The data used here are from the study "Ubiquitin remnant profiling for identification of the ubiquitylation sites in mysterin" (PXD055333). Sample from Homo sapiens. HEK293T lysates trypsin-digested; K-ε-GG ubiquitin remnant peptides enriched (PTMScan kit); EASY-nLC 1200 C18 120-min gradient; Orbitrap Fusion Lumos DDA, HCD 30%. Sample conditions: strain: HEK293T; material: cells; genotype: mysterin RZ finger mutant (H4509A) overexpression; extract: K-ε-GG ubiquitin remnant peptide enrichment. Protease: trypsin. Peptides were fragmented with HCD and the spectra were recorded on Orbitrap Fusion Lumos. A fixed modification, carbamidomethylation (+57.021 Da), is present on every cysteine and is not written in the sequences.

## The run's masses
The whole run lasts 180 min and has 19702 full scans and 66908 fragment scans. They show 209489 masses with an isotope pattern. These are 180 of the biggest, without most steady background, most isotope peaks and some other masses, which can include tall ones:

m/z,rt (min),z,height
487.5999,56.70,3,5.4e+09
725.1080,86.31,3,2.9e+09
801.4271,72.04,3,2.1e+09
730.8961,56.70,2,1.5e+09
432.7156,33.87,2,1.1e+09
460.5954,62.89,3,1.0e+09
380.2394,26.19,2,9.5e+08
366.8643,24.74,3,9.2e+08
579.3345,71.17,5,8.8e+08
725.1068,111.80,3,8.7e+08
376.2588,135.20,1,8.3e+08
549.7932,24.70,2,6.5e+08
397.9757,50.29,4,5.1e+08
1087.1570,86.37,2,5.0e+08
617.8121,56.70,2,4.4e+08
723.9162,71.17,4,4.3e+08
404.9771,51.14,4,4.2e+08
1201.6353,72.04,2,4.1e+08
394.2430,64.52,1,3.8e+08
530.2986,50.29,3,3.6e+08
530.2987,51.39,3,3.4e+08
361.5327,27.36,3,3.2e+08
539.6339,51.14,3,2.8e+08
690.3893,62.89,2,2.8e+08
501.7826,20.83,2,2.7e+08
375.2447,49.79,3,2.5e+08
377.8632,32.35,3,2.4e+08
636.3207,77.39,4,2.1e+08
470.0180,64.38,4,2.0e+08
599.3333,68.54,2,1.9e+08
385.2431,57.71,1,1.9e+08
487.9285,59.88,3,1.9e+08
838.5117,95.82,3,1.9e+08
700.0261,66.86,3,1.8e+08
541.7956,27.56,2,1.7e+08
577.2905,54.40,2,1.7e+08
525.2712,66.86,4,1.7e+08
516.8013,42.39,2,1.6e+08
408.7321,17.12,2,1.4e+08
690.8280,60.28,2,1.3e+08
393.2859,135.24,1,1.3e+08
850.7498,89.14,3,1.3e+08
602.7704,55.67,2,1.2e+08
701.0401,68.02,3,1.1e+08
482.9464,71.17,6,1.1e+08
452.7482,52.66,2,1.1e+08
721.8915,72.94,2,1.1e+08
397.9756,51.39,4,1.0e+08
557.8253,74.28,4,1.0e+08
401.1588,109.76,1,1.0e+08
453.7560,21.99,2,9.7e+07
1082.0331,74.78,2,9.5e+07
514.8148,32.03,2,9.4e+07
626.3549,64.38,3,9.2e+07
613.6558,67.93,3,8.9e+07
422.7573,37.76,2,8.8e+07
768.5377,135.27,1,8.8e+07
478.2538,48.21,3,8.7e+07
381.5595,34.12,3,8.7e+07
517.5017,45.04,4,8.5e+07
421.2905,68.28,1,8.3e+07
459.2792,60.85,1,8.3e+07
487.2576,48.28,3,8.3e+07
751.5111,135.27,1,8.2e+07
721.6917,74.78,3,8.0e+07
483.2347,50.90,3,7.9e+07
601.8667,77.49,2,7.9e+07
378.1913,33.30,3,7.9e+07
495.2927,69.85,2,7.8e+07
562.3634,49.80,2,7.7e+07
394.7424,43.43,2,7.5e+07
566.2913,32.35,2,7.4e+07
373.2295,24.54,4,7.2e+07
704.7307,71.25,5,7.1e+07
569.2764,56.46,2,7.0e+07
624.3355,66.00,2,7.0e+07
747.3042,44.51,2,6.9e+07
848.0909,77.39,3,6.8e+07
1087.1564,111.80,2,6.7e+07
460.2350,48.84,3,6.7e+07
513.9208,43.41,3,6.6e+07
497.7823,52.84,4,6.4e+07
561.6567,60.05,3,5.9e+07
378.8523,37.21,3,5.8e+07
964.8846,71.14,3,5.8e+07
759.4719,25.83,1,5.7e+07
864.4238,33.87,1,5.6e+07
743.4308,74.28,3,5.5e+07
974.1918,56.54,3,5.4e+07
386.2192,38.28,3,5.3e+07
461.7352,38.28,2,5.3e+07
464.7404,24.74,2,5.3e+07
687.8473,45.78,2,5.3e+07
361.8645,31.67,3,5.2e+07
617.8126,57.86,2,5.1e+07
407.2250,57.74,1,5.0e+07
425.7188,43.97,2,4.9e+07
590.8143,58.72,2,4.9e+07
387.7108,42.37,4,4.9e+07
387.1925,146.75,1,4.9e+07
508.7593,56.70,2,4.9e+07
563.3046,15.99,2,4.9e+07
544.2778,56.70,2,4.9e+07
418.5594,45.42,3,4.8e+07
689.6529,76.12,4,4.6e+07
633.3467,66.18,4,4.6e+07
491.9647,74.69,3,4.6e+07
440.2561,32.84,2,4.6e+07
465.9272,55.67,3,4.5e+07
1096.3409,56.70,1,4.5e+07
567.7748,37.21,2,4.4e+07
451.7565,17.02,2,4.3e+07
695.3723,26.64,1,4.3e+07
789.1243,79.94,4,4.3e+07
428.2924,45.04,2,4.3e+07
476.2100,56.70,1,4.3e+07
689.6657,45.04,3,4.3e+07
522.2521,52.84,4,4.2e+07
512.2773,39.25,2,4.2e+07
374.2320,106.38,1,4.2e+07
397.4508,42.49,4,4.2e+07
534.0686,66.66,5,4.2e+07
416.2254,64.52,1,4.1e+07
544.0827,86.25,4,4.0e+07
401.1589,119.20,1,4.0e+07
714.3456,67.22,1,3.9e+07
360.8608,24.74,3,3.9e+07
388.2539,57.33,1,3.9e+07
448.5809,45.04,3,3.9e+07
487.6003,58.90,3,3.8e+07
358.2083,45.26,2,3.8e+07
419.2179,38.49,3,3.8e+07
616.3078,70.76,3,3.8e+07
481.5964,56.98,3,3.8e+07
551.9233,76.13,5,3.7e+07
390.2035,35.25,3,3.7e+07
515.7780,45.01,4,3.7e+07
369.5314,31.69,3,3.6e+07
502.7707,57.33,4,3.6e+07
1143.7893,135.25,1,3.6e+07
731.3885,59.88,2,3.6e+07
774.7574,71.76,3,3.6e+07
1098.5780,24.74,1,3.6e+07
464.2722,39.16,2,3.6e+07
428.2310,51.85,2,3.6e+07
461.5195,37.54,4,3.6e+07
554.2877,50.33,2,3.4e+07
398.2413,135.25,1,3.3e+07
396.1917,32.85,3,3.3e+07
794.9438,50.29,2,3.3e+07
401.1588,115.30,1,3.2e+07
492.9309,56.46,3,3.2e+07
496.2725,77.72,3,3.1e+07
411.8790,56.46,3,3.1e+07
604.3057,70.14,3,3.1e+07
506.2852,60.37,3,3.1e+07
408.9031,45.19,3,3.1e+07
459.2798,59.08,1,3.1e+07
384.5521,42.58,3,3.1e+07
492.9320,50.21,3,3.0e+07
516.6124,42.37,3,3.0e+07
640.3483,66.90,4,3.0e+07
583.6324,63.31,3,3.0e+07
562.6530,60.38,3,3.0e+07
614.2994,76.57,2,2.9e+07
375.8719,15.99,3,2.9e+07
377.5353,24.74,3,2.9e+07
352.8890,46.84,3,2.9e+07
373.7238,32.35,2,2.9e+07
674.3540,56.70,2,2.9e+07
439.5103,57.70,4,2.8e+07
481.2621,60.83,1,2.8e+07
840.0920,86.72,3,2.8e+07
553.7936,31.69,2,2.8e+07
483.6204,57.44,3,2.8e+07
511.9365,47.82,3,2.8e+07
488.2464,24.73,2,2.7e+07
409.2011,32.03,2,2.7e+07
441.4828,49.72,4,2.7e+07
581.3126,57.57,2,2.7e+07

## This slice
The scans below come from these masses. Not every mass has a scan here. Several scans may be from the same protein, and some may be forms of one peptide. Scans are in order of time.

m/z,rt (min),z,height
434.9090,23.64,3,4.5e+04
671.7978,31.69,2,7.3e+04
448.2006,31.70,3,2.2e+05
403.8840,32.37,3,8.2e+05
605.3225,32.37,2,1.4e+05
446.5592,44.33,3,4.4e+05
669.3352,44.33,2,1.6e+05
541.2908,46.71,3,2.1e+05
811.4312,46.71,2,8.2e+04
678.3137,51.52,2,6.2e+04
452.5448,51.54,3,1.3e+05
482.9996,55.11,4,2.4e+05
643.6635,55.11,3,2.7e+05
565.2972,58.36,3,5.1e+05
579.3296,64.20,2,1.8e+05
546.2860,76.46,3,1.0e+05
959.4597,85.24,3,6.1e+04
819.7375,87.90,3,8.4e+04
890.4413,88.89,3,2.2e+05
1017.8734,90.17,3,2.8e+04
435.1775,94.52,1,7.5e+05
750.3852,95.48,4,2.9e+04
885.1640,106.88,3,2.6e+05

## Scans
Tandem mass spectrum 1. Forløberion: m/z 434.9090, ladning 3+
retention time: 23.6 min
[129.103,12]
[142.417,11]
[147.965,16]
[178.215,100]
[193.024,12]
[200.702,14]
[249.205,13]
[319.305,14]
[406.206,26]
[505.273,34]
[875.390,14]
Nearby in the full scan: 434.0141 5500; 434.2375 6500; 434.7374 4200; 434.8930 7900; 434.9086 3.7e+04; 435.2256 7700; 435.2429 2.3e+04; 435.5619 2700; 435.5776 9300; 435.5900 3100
Top hit: KK[+114.0429]QEGIVGSSR
Confidence: toss-up
Alternative assignments: K[+114.0429]KQEGIVGSSR [long shot]
Positional isomers that this scan does not fully resolve.
Interpreted peaks, assuming the first:
[129.103,12] <?>
[142.417,11] <?>
[147.965,16] <?>
[178.215,100] <?>
[193.024,12] <?>
[200.702,14] <?>
[249.205,13] <?>
[319.305,14] <?>
[406.206,26] <y4>
[505.273,34] <y5>
[875.390,14] <?>

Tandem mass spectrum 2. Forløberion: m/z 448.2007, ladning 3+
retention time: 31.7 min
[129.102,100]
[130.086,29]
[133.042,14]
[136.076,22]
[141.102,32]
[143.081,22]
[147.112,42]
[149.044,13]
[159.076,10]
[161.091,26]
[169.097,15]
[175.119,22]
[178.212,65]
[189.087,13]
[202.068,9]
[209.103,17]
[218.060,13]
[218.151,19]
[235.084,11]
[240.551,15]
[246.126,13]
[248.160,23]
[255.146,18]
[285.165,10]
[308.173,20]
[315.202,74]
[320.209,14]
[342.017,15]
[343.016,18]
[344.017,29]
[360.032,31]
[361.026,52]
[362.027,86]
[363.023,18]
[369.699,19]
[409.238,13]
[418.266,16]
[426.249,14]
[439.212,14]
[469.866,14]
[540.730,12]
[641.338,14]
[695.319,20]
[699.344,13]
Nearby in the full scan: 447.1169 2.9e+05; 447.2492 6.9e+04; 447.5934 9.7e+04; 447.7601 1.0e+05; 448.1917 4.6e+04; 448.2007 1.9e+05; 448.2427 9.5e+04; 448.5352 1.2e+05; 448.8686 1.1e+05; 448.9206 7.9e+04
Top hit: STCGK[+114.0429]CGYPAK
Confidence: near certain
Interpreted peaks:
[129.102,100] <y1-H2O>
[130.086,29] <y1-NH3>
[133.042,14] <immonium C(cam)>
[136.076,22] <immonium Y>
[141.102,32] <?>
[143.081,22] <?>
[147.112,42] <y1>
[149.044,13] <?>
[159.076,10] <?>
[161.091,26] <a2>
[169.097,15] <?>
[175.119,22] <?>
[178.212,65] <?>
[189.087,13] <b2>
[202.068,9] <?>
[209.103,17] <?>
[218.060,13] <?>
[218.151,19] <y2>
[235.084,11] <?>
[240.551,15] <?>
[246.126,13] <?>
[248.160,23] <?>
[255.146,18] <?>
[285.165,10] <?>
[308.173,20] <?>
[315.202,74] <y3>
[320.209,14] <?>
[342.017,15] <?>
[343.016,18] <?>
[344.017,29] <?>
[360.032,31] <?>
[361.026,52] <?>
[362.027,86] <?>
[363.023,18] <?>
[369.699,19] <?>
[409.238,13] <?>
[418.266,16] <?>
[426.249,14] <?>
[439.212,14] <?>
[469.866,14] <?>
[540.730,12] <?>
[641.338,14] <?>
[695.319,20] <y6>
[699.344,13] <?>

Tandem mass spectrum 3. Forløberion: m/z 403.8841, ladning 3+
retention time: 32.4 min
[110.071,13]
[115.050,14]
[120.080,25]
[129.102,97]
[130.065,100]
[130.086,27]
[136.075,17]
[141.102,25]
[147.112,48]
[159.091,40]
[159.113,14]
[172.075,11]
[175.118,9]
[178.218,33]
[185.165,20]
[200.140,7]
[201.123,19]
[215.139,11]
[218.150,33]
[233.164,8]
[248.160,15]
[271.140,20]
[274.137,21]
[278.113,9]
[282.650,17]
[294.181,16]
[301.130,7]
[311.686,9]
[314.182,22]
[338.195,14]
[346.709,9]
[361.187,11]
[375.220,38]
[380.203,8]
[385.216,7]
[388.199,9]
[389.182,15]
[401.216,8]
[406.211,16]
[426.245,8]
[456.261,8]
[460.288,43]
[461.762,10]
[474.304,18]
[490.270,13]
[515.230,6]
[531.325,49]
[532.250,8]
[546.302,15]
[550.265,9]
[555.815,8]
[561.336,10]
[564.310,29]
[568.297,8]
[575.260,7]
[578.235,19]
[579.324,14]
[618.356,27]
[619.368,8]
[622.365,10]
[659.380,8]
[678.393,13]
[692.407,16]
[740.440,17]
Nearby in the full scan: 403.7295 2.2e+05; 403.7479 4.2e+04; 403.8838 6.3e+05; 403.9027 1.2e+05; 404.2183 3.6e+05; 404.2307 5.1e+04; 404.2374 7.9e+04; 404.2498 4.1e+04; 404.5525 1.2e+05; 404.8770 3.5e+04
Top hit: KYNWSAK[+114.0429]AK
Confidence: near certain
Interpreted peaks:
[110.071,13] <?>
[115.050,14] <?>
[120.080,25] <?>
[129.102,97] <y1-H2O>
[130.065,100] <?>
[130.086,27] <y1-NH3>
[136.075,17] <immonium Y>
[141.102,25] <?>
[147.112,48] <y1>
[159.091,40] <immonium W>
[159.113,14] <?>
[172.075,11] <?>
[175.118,9] <?>
[178.218,33] <?>
[185.165,20] <?>
[200.140,7] <y2-H2O>
[201.123,19] <y2-NH3>
[215.139,11] <?>
[218.150,33] <y2>
[233.164,8] <?>
[248.160,15] <?>
[271.140,20] <?>
[274.137,21] <?>
[278.113,9] <?>
[282.650,17] <?>
[294.181,16] <?>
[301.130,7] <?>
[311.686,9] <?>
[314.182,22] <?>
[338.195,14] <?>
[346.709,9] <?>
[361.187,11] <y8(3+)>
[375.220,38] <?>
[380.203,8] <?>
[385.216,7] <int AK[+114.0429]A>
[388.199,9] <b3-H2O>
[389.182,15] <b3-NH3>
[401.216,8] <int SAK[+114.0429]>
[406.211,16] <b3>
[426.245,8] <?>
[456.261,8] <?>
[460.288,43] <y3>
[461.762,10] <?>
[474.304,18] <?>
[490.270,13] <?>
[515.230,6] <?>
[531.325,49] <y4>
[532.250,8] <?>
[546.302,15] <?>
[550.265,9] <?>
[555.815,8] <?>
[561.336,10] <?>
[564.310,29] <?>
[568.297,8] <?>
[575.260,7] <b4-NH3>
[578.235,19] <?>
[579.324,14] <?>
[618.356,27] <y5>
[619.368,8] <?>
[622.365,10] <?>
[659.380,8] <?>
[678.393,13] <?>
[692.407,16] <?>
[740.440,17] <?>

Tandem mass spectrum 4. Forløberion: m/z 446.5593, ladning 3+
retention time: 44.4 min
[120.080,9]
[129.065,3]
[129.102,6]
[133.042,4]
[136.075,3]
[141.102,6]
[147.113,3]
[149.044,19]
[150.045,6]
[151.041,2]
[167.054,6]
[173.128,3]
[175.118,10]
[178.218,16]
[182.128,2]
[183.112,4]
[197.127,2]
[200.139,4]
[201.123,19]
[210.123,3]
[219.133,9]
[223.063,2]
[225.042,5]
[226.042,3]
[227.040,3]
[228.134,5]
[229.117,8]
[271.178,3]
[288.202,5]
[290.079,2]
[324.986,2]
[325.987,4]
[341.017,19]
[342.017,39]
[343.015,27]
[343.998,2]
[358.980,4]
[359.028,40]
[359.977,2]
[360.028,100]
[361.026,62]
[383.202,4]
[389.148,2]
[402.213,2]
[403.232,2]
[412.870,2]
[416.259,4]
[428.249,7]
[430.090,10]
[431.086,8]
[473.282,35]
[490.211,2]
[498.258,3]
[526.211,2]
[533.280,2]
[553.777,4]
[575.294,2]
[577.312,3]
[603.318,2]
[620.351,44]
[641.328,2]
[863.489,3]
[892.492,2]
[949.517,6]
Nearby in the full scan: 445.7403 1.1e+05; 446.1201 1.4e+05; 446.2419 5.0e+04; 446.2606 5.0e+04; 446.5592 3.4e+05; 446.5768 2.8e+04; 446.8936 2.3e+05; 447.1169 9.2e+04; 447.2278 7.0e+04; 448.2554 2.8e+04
Top hit: VECSK[+114.0429]FGQIR
Confidence: near certain
Interpreted peaks:
[120.080,9] <immonium F>
[129.065,3] <?>
[129.102,6] <?>
[133.042,4] <immonium C(cam)>
[136.075,3] <?>
[141.102,6] <?>
[147.113,3] <?>
[149.044,19] <?>
[150.045,6] <?>
[151.041,2] <?>
[167.054,6] <?>
[173.128,3] <?>
[175.118,10] <y1>
[178.218,16] <?>
[182.128,2] <?>
[183.112,4] <?>
[197.127,2] <?>
[200.139,4] <?>
[201.123,19] <a2>
[210.123,3] <?>
[219.133,9] <?>
[223.063,2] <?>
[225.042,5] <?>
[226.042,3] <?>
[227.040,3] <?>
[228.134,5] <?>
[229.117,8] <b2>
[271.178,3] <y2-NH3>
[288.202,5] <y2>
[290.079,2] <?>
[324.986,2] <?>
[325.987,4] <?>
[341.017,19] <?>
[342.017,39] <?>
[343.015,27] <?>
[343.998,2] <?>
[358.980,4] <?>
[359.028,40] <?>
[359.977,2] <?>
[360.028,100] <?>
[361.026,62] <?>
[383.202,4] <?>
[389.148,2] <b3>
[402.213,2] <?>
[403.232,2] <?>
[412.870,2] <?>
[416.259,4] <y3>
[428.249,7] <?>
[430.090,10] <?>
[431.086,8] <?>
[473.282,35] <y4>
[490.211,2] <?>
[498.258,3] <?>
[526.211,2] <?>
[533.280,2] <?>
[553.777,4] <?>
[575.294,2] <int K[+114.0429]FGQ>
[577.312,3] <?>
[603.318,2] <y5-NH3>
[620.351,44] <y5>
[641.328,2] <?>
[863.489,3] <?>
[892.492,2] <?>
[949.517,6] <y7>

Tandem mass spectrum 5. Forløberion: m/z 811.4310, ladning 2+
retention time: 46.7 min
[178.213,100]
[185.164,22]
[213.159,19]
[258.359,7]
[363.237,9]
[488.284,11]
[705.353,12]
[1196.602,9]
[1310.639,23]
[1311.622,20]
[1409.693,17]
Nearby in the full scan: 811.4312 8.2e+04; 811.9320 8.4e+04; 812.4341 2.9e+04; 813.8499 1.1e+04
Top hit: VIVGGSSEYK[+114.0429]INNK
Confidence: very likely
Interpreted peaks:
[178.213,100] <?>
[185.164,22] <a2>
[213.159,19] <b2>
[258.359,7] <?>
[363.237,9] <?>
[488.284,11] <y4>
[705.353,12] <y12(2+)>
[1196.602,9] <y9>
[1310.639,23] <y11>
[1311.622,20] <?>
[1409.693,17] <y12>

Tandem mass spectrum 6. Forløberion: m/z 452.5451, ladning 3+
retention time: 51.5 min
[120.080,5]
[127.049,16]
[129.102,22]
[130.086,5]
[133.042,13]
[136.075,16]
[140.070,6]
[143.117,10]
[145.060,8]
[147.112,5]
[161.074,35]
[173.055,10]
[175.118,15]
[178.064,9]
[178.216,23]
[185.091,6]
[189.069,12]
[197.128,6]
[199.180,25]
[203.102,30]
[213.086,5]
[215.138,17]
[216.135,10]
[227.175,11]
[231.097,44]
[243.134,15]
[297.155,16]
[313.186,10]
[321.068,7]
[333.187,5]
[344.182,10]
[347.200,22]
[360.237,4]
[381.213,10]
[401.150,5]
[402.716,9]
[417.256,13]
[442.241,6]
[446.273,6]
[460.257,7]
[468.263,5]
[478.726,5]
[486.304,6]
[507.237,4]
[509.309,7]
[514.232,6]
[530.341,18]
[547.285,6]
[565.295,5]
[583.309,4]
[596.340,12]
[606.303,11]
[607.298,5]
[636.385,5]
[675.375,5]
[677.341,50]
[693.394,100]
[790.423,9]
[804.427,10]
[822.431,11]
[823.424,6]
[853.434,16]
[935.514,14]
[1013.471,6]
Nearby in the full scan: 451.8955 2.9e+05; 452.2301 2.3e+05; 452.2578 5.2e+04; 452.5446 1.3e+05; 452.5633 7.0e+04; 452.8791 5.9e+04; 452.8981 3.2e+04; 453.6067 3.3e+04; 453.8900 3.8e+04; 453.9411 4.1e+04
Top hit: GDGLCCYLK[+114.0429]R
Confidence: near certain
Interpreted peaks:
[120.080,5] <?>
[127.049,16] <?>
[129.102,22] <?>
[130.086,5] <?>
[133.042,13] <immonium C(cam)>
[136.075,16] <immonium Y>
[140.070,6] <?>
[143.117,10] <?>
[145.060,8] <a2>
[147.112,5] <?>
[161.074,35] <?>
[173.055,10] <b2>
[175.118,15] <y1>
[178.064,9] <?>
[178.216,23] <?>
[185.091,6] <?>
[189.069,12] <?>
[197.128,6] <?>
[199.180,25] <?>
[203.102,30] <?>
[213.086,5] <?>
[215.138,17] <?>
[216.135,10] <?>
[227.175,11] <?>
[231.097,44] <?>
[243.134,15] <?>
[297.155,16] <?>
[313.186,10] <?>
[321.068,7] <?>
[333.187,5] <?>
[344.182,10] <?>
[347.200,22] <y4(2+)>
[360.237,4] <?>
[381.213,10] <?>
[401.150,5] <?>
[402.716,9] <?>
[417.256,13] <y2>
[442.241,6] <?>
[446.273,6] <?>
[460.257,7] <?>
[468.263,5] <?>
[478.726,5] <?>
[486.304,6] <?>
[507.237,4] <y6(2+)>
[509.309,7] <?>
[514.232,6] <?>
[530.341,18] <y3>
[547.285,6] <?>
[565.295,5] <?>
[583.309,4] <?>
[596.340,12] <?>
[606.303,11] <?>
[607.298,5] <?>
[636.385,5] <?>
[675.375,5] <?>
[677.341,50] <?>
[693.394,100] <y4>
[790.423,9] <?>
[804.427,10] <?>
[822.431,11] <?>
[823.424,6] <?>
[853.434,16] <y5>
[935.514,14] <?>
[1013.471,6] <y6>
Likely also present: GMTELEPSKFSK (3+), giving y1 147.11, b2 189.07, y3 381.21, y4 509.31, y5 596.34, y7 822.43, y8 935.51

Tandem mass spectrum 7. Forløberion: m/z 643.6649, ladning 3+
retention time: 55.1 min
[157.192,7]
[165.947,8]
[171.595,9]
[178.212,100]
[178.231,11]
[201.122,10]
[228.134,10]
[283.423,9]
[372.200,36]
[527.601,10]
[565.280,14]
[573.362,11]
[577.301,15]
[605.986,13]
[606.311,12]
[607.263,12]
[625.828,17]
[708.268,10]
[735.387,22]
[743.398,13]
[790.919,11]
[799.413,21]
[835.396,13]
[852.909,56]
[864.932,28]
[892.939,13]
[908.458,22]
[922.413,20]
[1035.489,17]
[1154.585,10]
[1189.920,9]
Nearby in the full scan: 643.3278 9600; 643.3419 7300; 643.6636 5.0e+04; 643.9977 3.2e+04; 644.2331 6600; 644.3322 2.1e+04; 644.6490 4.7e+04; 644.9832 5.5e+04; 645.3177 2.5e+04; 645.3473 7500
Top hit: LSMQQK[+114.0429]QLDWRPER
Confidence: very likely
Interpreted peaks:
[157.192,7] <?>
[165.947,8] <?>
[171.595,9] <?>
[178.212,100] <?>
[178.231,11] <?>
[201.122,10] <b2>
[228.134,10] <?>
[283.423,9] <?>
[372.200,36] <y5(2+)>
[527.601,10] <?>
[565.280,14] <?>
[573.362,11] <?>
[577.301,15] <?>
[605.986,13] <?>
[606.311,12] <?>
[607.263,12] <?>
[625.828,17] <?>
[708.268,10] <?>
[735.387,22] <y10(2+)>
[743.398,13] <y5>
[790.919,11] <?>
[799.413,21] <y11(2+)>
[835.396,13] <?>
[852.909,56] <?>
[864.932,28] <y12(2+)>
[892.939,13] <?>
[908.458,22] <y13(2+)>
[922.413,20] <?>
[1035.489,17] <?>
[1154.585,10] <?>
[1189.920,9] <?>

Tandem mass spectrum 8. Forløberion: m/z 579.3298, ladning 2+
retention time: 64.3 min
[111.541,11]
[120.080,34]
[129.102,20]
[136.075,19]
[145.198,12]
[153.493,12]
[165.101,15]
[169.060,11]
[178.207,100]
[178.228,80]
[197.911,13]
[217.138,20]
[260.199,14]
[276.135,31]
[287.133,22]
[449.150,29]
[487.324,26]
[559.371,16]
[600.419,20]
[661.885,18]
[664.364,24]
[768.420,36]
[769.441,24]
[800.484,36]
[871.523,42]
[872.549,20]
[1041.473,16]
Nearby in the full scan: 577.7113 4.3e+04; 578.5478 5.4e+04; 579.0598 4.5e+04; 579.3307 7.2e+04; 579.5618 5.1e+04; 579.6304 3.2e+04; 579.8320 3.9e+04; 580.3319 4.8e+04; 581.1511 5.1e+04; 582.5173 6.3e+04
Top hit: TGQAAELGGLLK
Confidence: very likely
Interpreted peaks:
[111.541,11] <?>
[120.080,34] <?>
[129.102,20] <y1-H2O>
[136.075,19] <?>
[145.198,12] <?>
[153.493,12] <?>
[165.101,15] <?>
[169.060,11] <?>
[178.207,100] <?>
[178.228,80] <?>
[197.911,13] <?>
[217.138,20] <?>
[260.199,14] <y2>
[276.135,31] <?>
[287.133,22] <b3>
[449.150,29] <?>
[487.324,26] <y5>
[559.371,16] <?>
[600.419,20] <y6>
[661.885,18] <?>
[664.364,24] <?>
[768.420,36] <?>
[769.441,24] <?>
[800.484,36] <y8>
[871.523,42] <y9>
[872.549,20] <?>
[1041.473,16] <?>

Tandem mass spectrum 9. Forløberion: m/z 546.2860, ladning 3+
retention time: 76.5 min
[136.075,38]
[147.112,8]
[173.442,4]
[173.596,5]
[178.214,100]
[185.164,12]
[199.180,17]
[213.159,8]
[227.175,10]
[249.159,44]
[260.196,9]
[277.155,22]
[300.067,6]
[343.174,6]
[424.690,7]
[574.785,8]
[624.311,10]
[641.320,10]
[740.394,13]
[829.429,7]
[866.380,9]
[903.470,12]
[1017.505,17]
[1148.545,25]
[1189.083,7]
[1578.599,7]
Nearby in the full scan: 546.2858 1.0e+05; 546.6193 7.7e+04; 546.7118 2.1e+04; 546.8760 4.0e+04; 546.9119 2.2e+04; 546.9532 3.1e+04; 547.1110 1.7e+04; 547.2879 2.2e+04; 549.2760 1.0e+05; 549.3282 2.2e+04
Top hit: IYIVMNYVEHDLK
Confidence: near certain
Interpreted peaks:
[136.075,38] <immonium Y>
[147.112,8] <y1>
[173.442,4] <?>
[173.596,5] <?>
[178.214,100] <?>
[185.164,12] <int IV-CO>
[199.180,17] <?>
[213.159,8] <int IV>
[227.175,10] <?>
[249.159,44] <a2>
[260.196,9] <y2>
[277.155,22] <b2>
[300.067,6] <?>
[343.174,6] <?>
[424.690,7] <?>
[574.785,8] <y9(2+)>
[624.311,10] <y10(2+)>
[641.320,10] <y5>
[740.394,13] <y6>
[829.429,7] <?>
[866.380,9] <?>
[903.470,12] <y7>
[1017.505,17] <y8>
[1148.545,25] <y9>
[1189.083,7] <?>
[1578.599,7] <?>

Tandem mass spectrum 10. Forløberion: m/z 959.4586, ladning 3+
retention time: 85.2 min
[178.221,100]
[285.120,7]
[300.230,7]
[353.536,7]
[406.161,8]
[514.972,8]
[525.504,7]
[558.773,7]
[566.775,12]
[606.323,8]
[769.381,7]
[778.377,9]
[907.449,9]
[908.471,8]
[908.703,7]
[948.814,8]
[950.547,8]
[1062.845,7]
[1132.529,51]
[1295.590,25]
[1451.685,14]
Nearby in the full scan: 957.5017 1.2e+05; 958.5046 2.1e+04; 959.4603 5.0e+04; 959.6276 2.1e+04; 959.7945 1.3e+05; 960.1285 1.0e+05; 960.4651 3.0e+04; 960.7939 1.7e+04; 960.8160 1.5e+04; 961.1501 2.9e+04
Top hit: EEFYTK[+114.0429]AESLIGVYPEQGDCVISK
Confidence: very likely
Interpreted peaks:
[178.221,100] <?>
[285.120,7] <?>
[300.230,7] <?>
[353.536,7] <?>
[406.161,8] <b3>
[514.972,8] <?>
[525.504,7] <?>
[558.773,7] <?>
[566.775,12] <y10(2+)>
[606.323,8] <y5>
[769.381,7] <?>
[778.377,9] <y7>
[907.449,9] <?>
[908.471,8] <?>
[908.703,7] <?>
[948.814,8] <?>
[950.547,8] <?>
[1062.845,7] <?>
[1132.529,51] <y10>
[1295.590,25] <y11>
[1451.685,14] <y13>

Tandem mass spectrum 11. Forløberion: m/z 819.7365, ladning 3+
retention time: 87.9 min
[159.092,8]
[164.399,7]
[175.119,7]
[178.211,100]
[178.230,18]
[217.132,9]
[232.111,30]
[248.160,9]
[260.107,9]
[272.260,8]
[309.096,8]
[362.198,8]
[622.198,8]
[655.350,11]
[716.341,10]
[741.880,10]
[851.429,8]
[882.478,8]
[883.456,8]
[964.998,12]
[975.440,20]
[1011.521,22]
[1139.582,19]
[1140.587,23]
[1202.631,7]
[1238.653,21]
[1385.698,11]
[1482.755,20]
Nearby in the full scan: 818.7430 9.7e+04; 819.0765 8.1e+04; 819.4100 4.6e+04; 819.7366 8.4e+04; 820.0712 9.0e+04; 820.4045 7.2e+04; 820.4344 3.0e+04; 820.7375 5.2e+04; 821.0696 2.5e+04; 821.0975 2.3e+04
Top hit: CVSEK[+114.0429]WAPFVQENLLMYTK
Confidence: near certain
Interpreted peaks:
[159.092,8] <immonium W>
[164.399,7] <?>
[175.119,7] <?>
[178.211,100] <?>
[178.230,18] <?>
[217.132,9] <?>
[232.111,30] <a2>
[248.160,9] <y2>
[260.107,9] <b2>
[272.260,8] <?>
[309.096,8] <?>
[362.198,8] <?>
[622.198,8] <?>
[655.350,11] <y5>
[716.341,10] <?>
[741.880,10] <y12(2+)>
[851.429,8] <?>
[882.478,8] <y7>
[883.456,8] <?>
[964.998,12] <?>
[975.440,20] <b7>
[1011.521,22] <y8>
[1139.582,19] <y9>
[1140.587,23] <y18-NH3(2+)>
[1202.631,7] <?>
[1238.653,21] <y10>
[1385.698,11] <y11>
[1482.755,20] <y12>

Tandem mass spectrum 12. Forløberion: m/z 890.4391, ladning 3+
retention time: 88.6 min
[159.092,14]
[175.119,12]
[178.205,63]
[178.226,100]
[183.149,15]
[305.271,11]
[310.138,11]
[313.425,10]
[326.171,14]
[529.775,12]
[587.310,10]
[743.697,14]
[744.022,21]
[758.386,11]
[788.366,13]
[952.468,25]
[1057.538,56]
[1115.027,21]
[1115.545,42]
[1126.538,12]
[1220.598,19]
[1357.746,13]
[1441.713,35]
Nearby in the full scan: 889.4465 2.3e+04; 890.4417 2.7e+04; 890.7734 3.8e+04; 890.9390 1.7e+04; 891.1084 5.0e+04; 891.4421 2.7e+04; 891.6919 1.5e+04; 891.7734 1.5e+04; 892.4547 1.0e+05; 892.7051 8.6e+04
Top hit: ETPLPIDPSMFPTWPAK[+114.0429]SEQQR
Confidence: toss-up
Interpreted peaks:
[159.092,14] <immonium W>
[175.119,12] <y1>
[178.205,63] <?>
[178.226,100] <?>
[183.149,15] <?>
[305.271,11] <?>
[310.138,11] <b3-H2O>
[313.425,10] <?>
[326.171,14] <int PID>
[529.775,12] <?>
[587.310,10] <?>
[743.697,14] <?>
[744.022,21] <?>
[758.386,11] <?>
[788.366,13] <?>
[952.468,25] <y15(2+)>
[1057.538,56] <y8>
[1115.027,21] <y18(2+)>
[1115.545,42] <?>
[1126.538,12] <?>
[1220.598,19] <?>
[1357.746,13] <?>
[1441.713,35] <y11>

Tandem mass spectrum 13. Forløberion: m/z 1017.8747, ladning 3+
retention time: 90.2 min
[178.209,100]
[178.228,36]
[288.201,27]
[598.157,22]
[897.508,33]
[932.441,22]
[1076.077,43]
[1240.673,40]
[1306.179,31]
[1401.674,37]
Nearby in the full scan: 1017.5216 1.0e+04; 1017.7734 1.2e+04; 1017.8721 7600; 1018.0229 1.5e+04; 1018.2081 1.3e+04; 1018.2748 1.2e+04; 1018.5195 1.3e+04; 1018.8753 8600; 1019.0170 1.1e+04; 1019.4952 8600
Top hit: LSK[+114.0429]EETVLATVQALQTASHLSQQADLR
Confidence: toss-up
Interpreted peaks:
[178.209,100] <?>
[178.228,36] <?>
[288.201,27] <y2>
[598.157,22] <?>
[897.508,33] <?>
[932.441,22] <?>
[1076.077,43] <y20(2+)>
[1240.673,40] <y23(2+)>
[1306.179,31] <?>
[1401.674,37] <?>

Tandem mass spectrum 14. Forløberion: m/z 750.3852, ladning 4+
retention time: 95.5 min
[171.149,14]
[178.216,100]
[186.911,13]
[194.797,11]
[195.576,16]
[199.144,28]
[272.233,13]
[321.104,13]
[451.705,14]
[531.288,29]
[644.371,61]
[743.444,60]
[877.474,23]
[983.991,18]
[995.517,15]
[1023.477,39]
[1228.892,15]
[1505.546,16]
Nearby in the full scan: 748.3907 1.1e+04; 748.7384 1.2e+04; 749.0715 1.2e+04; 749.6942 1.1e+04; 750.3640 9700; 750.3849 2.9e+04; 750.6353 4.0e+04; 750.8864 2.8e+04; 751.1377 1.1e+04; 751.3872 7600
Top hit: VVIIK[+114.0429]NMFHPMDFEDDPLVLNEIR
Confidence: toss-up
Interpreted peaks:
[171.149,14] <a2>
[178.216,100] <?>
[186.911,13] <?>
[194.797,11] <?>
[195.576,16] <?>
[199.144,28] <b2>
[272.233,13] <?>
[321.104,13] <?>
[451.705,14] <?>
[531.288,29] <y4>
[644.371,61] <y5>
[743.444,60] <y6>
[877.474,23] <?>
[983.991,18] <?>
[995.517,15] <?>
[1023.477,39] <b16(2+)>
[1228.892,15] <?>
[1505.546,16] <?>

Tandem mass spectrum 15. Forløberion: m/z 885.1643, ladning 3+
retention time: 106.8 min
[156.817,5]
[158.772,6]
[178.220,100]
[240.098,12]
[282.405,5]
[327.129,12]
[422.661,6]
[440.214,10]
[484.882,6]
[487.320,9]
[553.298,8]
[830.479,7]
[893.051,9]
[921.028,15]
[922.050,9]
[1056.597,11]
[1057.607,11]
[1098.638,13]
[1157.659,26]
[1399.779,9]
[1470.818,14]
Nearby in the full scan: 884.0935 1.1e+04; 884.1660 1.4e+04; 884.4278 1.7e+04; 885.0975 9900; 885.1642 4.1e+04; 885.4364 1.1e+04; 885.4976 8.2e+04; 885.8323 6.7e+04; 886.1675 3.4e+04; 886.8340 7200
Top hit: EQSILELGSLLAK[+114.0429]TGQAAELGGLLK
Confidence: very likely
Interpreted peaks:
[156.817,5] <?>
[158.772,6] <?>
[178.220,100] <?>
[240.098,12] <b2-H2O>
[282.405,5] <?>
[327.129,12] <b3-H2O>
[422.661,6] <?>
[440.214,10] <b4-H2O>
[484.882,6] <?>
[487.320,9] <y5>
[553.298,8] <b5-H2O>
[830.479,7] <?>
[893.051,9] <?>
[921.028,15] <y18(2+)>
[922.050,9] <?>
[1056.597,11] <y11>
[1057.607,11] <y11 13C>
[1098.638,13] <y21(2+)>
[1157.659,26] <y12>
[1399.779,9] <y13>
[1470.818,14] <y14>

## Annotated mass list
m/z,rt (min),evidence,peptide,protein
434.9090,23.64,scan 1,KK[+114.0429]QEGIVGSSR (only a guess),"CLCN3, if the peptide is right"
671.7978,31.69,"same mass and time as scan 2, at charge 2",STCGK[+114.0429]CGYPAK,RPL37
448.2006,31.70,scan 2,STCGK[+114.0429]CGYPAK,RPL37
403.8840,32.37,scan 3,KYNWSAK[+114.0429]AK,RPL37
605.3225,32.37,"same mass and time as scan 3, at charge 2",KYNWSAK[+114.0429]AK,RPL37
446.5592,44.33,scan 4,VECSK[+114.0429]FGQIR,HTATSF1
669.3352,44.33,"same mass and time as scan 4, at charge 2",VECSK[+114.0429]FGQIR,HTATSF1
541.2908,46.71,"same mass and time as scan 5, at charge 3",VIVGGSSEYK[+114.0429]INNK,SMC1A
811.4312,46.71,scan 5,VIVGGSSEYK[+114.0429]INNK,SMC1A
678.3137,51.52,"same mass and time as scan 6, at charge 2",GDGLCCYLK[+114.0429]R,HTATSF1
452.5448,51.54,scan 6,GDGLCCYLK[+114.0429]R,HTATSF1
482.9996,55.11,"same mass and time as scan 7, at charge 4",LSMQQK[+114.0429]QLDWRPER,HTATSF1
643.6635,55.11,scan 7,LSMQQK[+114.0429]QLDWRPER,HTATSF1
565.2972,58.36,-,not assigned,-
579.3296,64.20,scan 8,TGQAAELGGLLK,PSMD11
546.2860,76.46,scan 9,IYIVMNYVEHDLK,CDK11A (or a close relative)
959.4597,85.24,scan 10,EEFYTK[+114.0429]AESLIGVYPEQGDCVISK,SMC1A
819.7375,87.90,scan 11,CVSEK[+114.0429]WAPFVQENLLMYTK,SMPD4
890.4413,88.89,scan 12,ETPLPIDPSMFPTWPAK[+114.0429]SEQQR (uncertain),"CDK11A (or a close relative), if the peptide is right"
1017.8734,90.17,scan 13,LSK[+114.0429]EETVLATVQALQTASHLSQQADLR (uncertain),"RPN2, if the peptide is right"
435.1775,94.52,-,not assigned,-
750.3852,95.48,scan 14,VVIIK[+114.0429]NMFHPMDFEDDPLVLNEIR (uncertain),"HTATSF1, if the peptide is right"
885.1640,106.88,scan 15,EQSILELGSLLAK[+114.0429]TGQAAELGGLLK,PSMD11

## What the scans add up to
- Scans 2 and 3: 2 peptides of Large ribosomal subunit protein eL37 (RPL37, P61927). These scans cover residues 32-42 and 46-54 of its 97 residues.
- Scans 4, 6 and 7: 3 peptides of 17S U2 SnRNP complex component HTATSF1 (HTATSF1, O43719). These scans cover residues 182-191, 240-253 and 293-302 of its 755 residues. Scan 14 may belong here too.
- Scans 5 and 10: 2 peptides of Structural maintenance of chromosomes protein 1A (SMC1A, Q14683). These scans cover residues 97-110 and 1191-1214 of its 1233 residues.
- Scans 8 and 15: 2 peptides of 26S proteasome non-ATPase regulatory subunit 11 (PSMD11, O00231). These scans cover residues 47-71 of its 422 residues.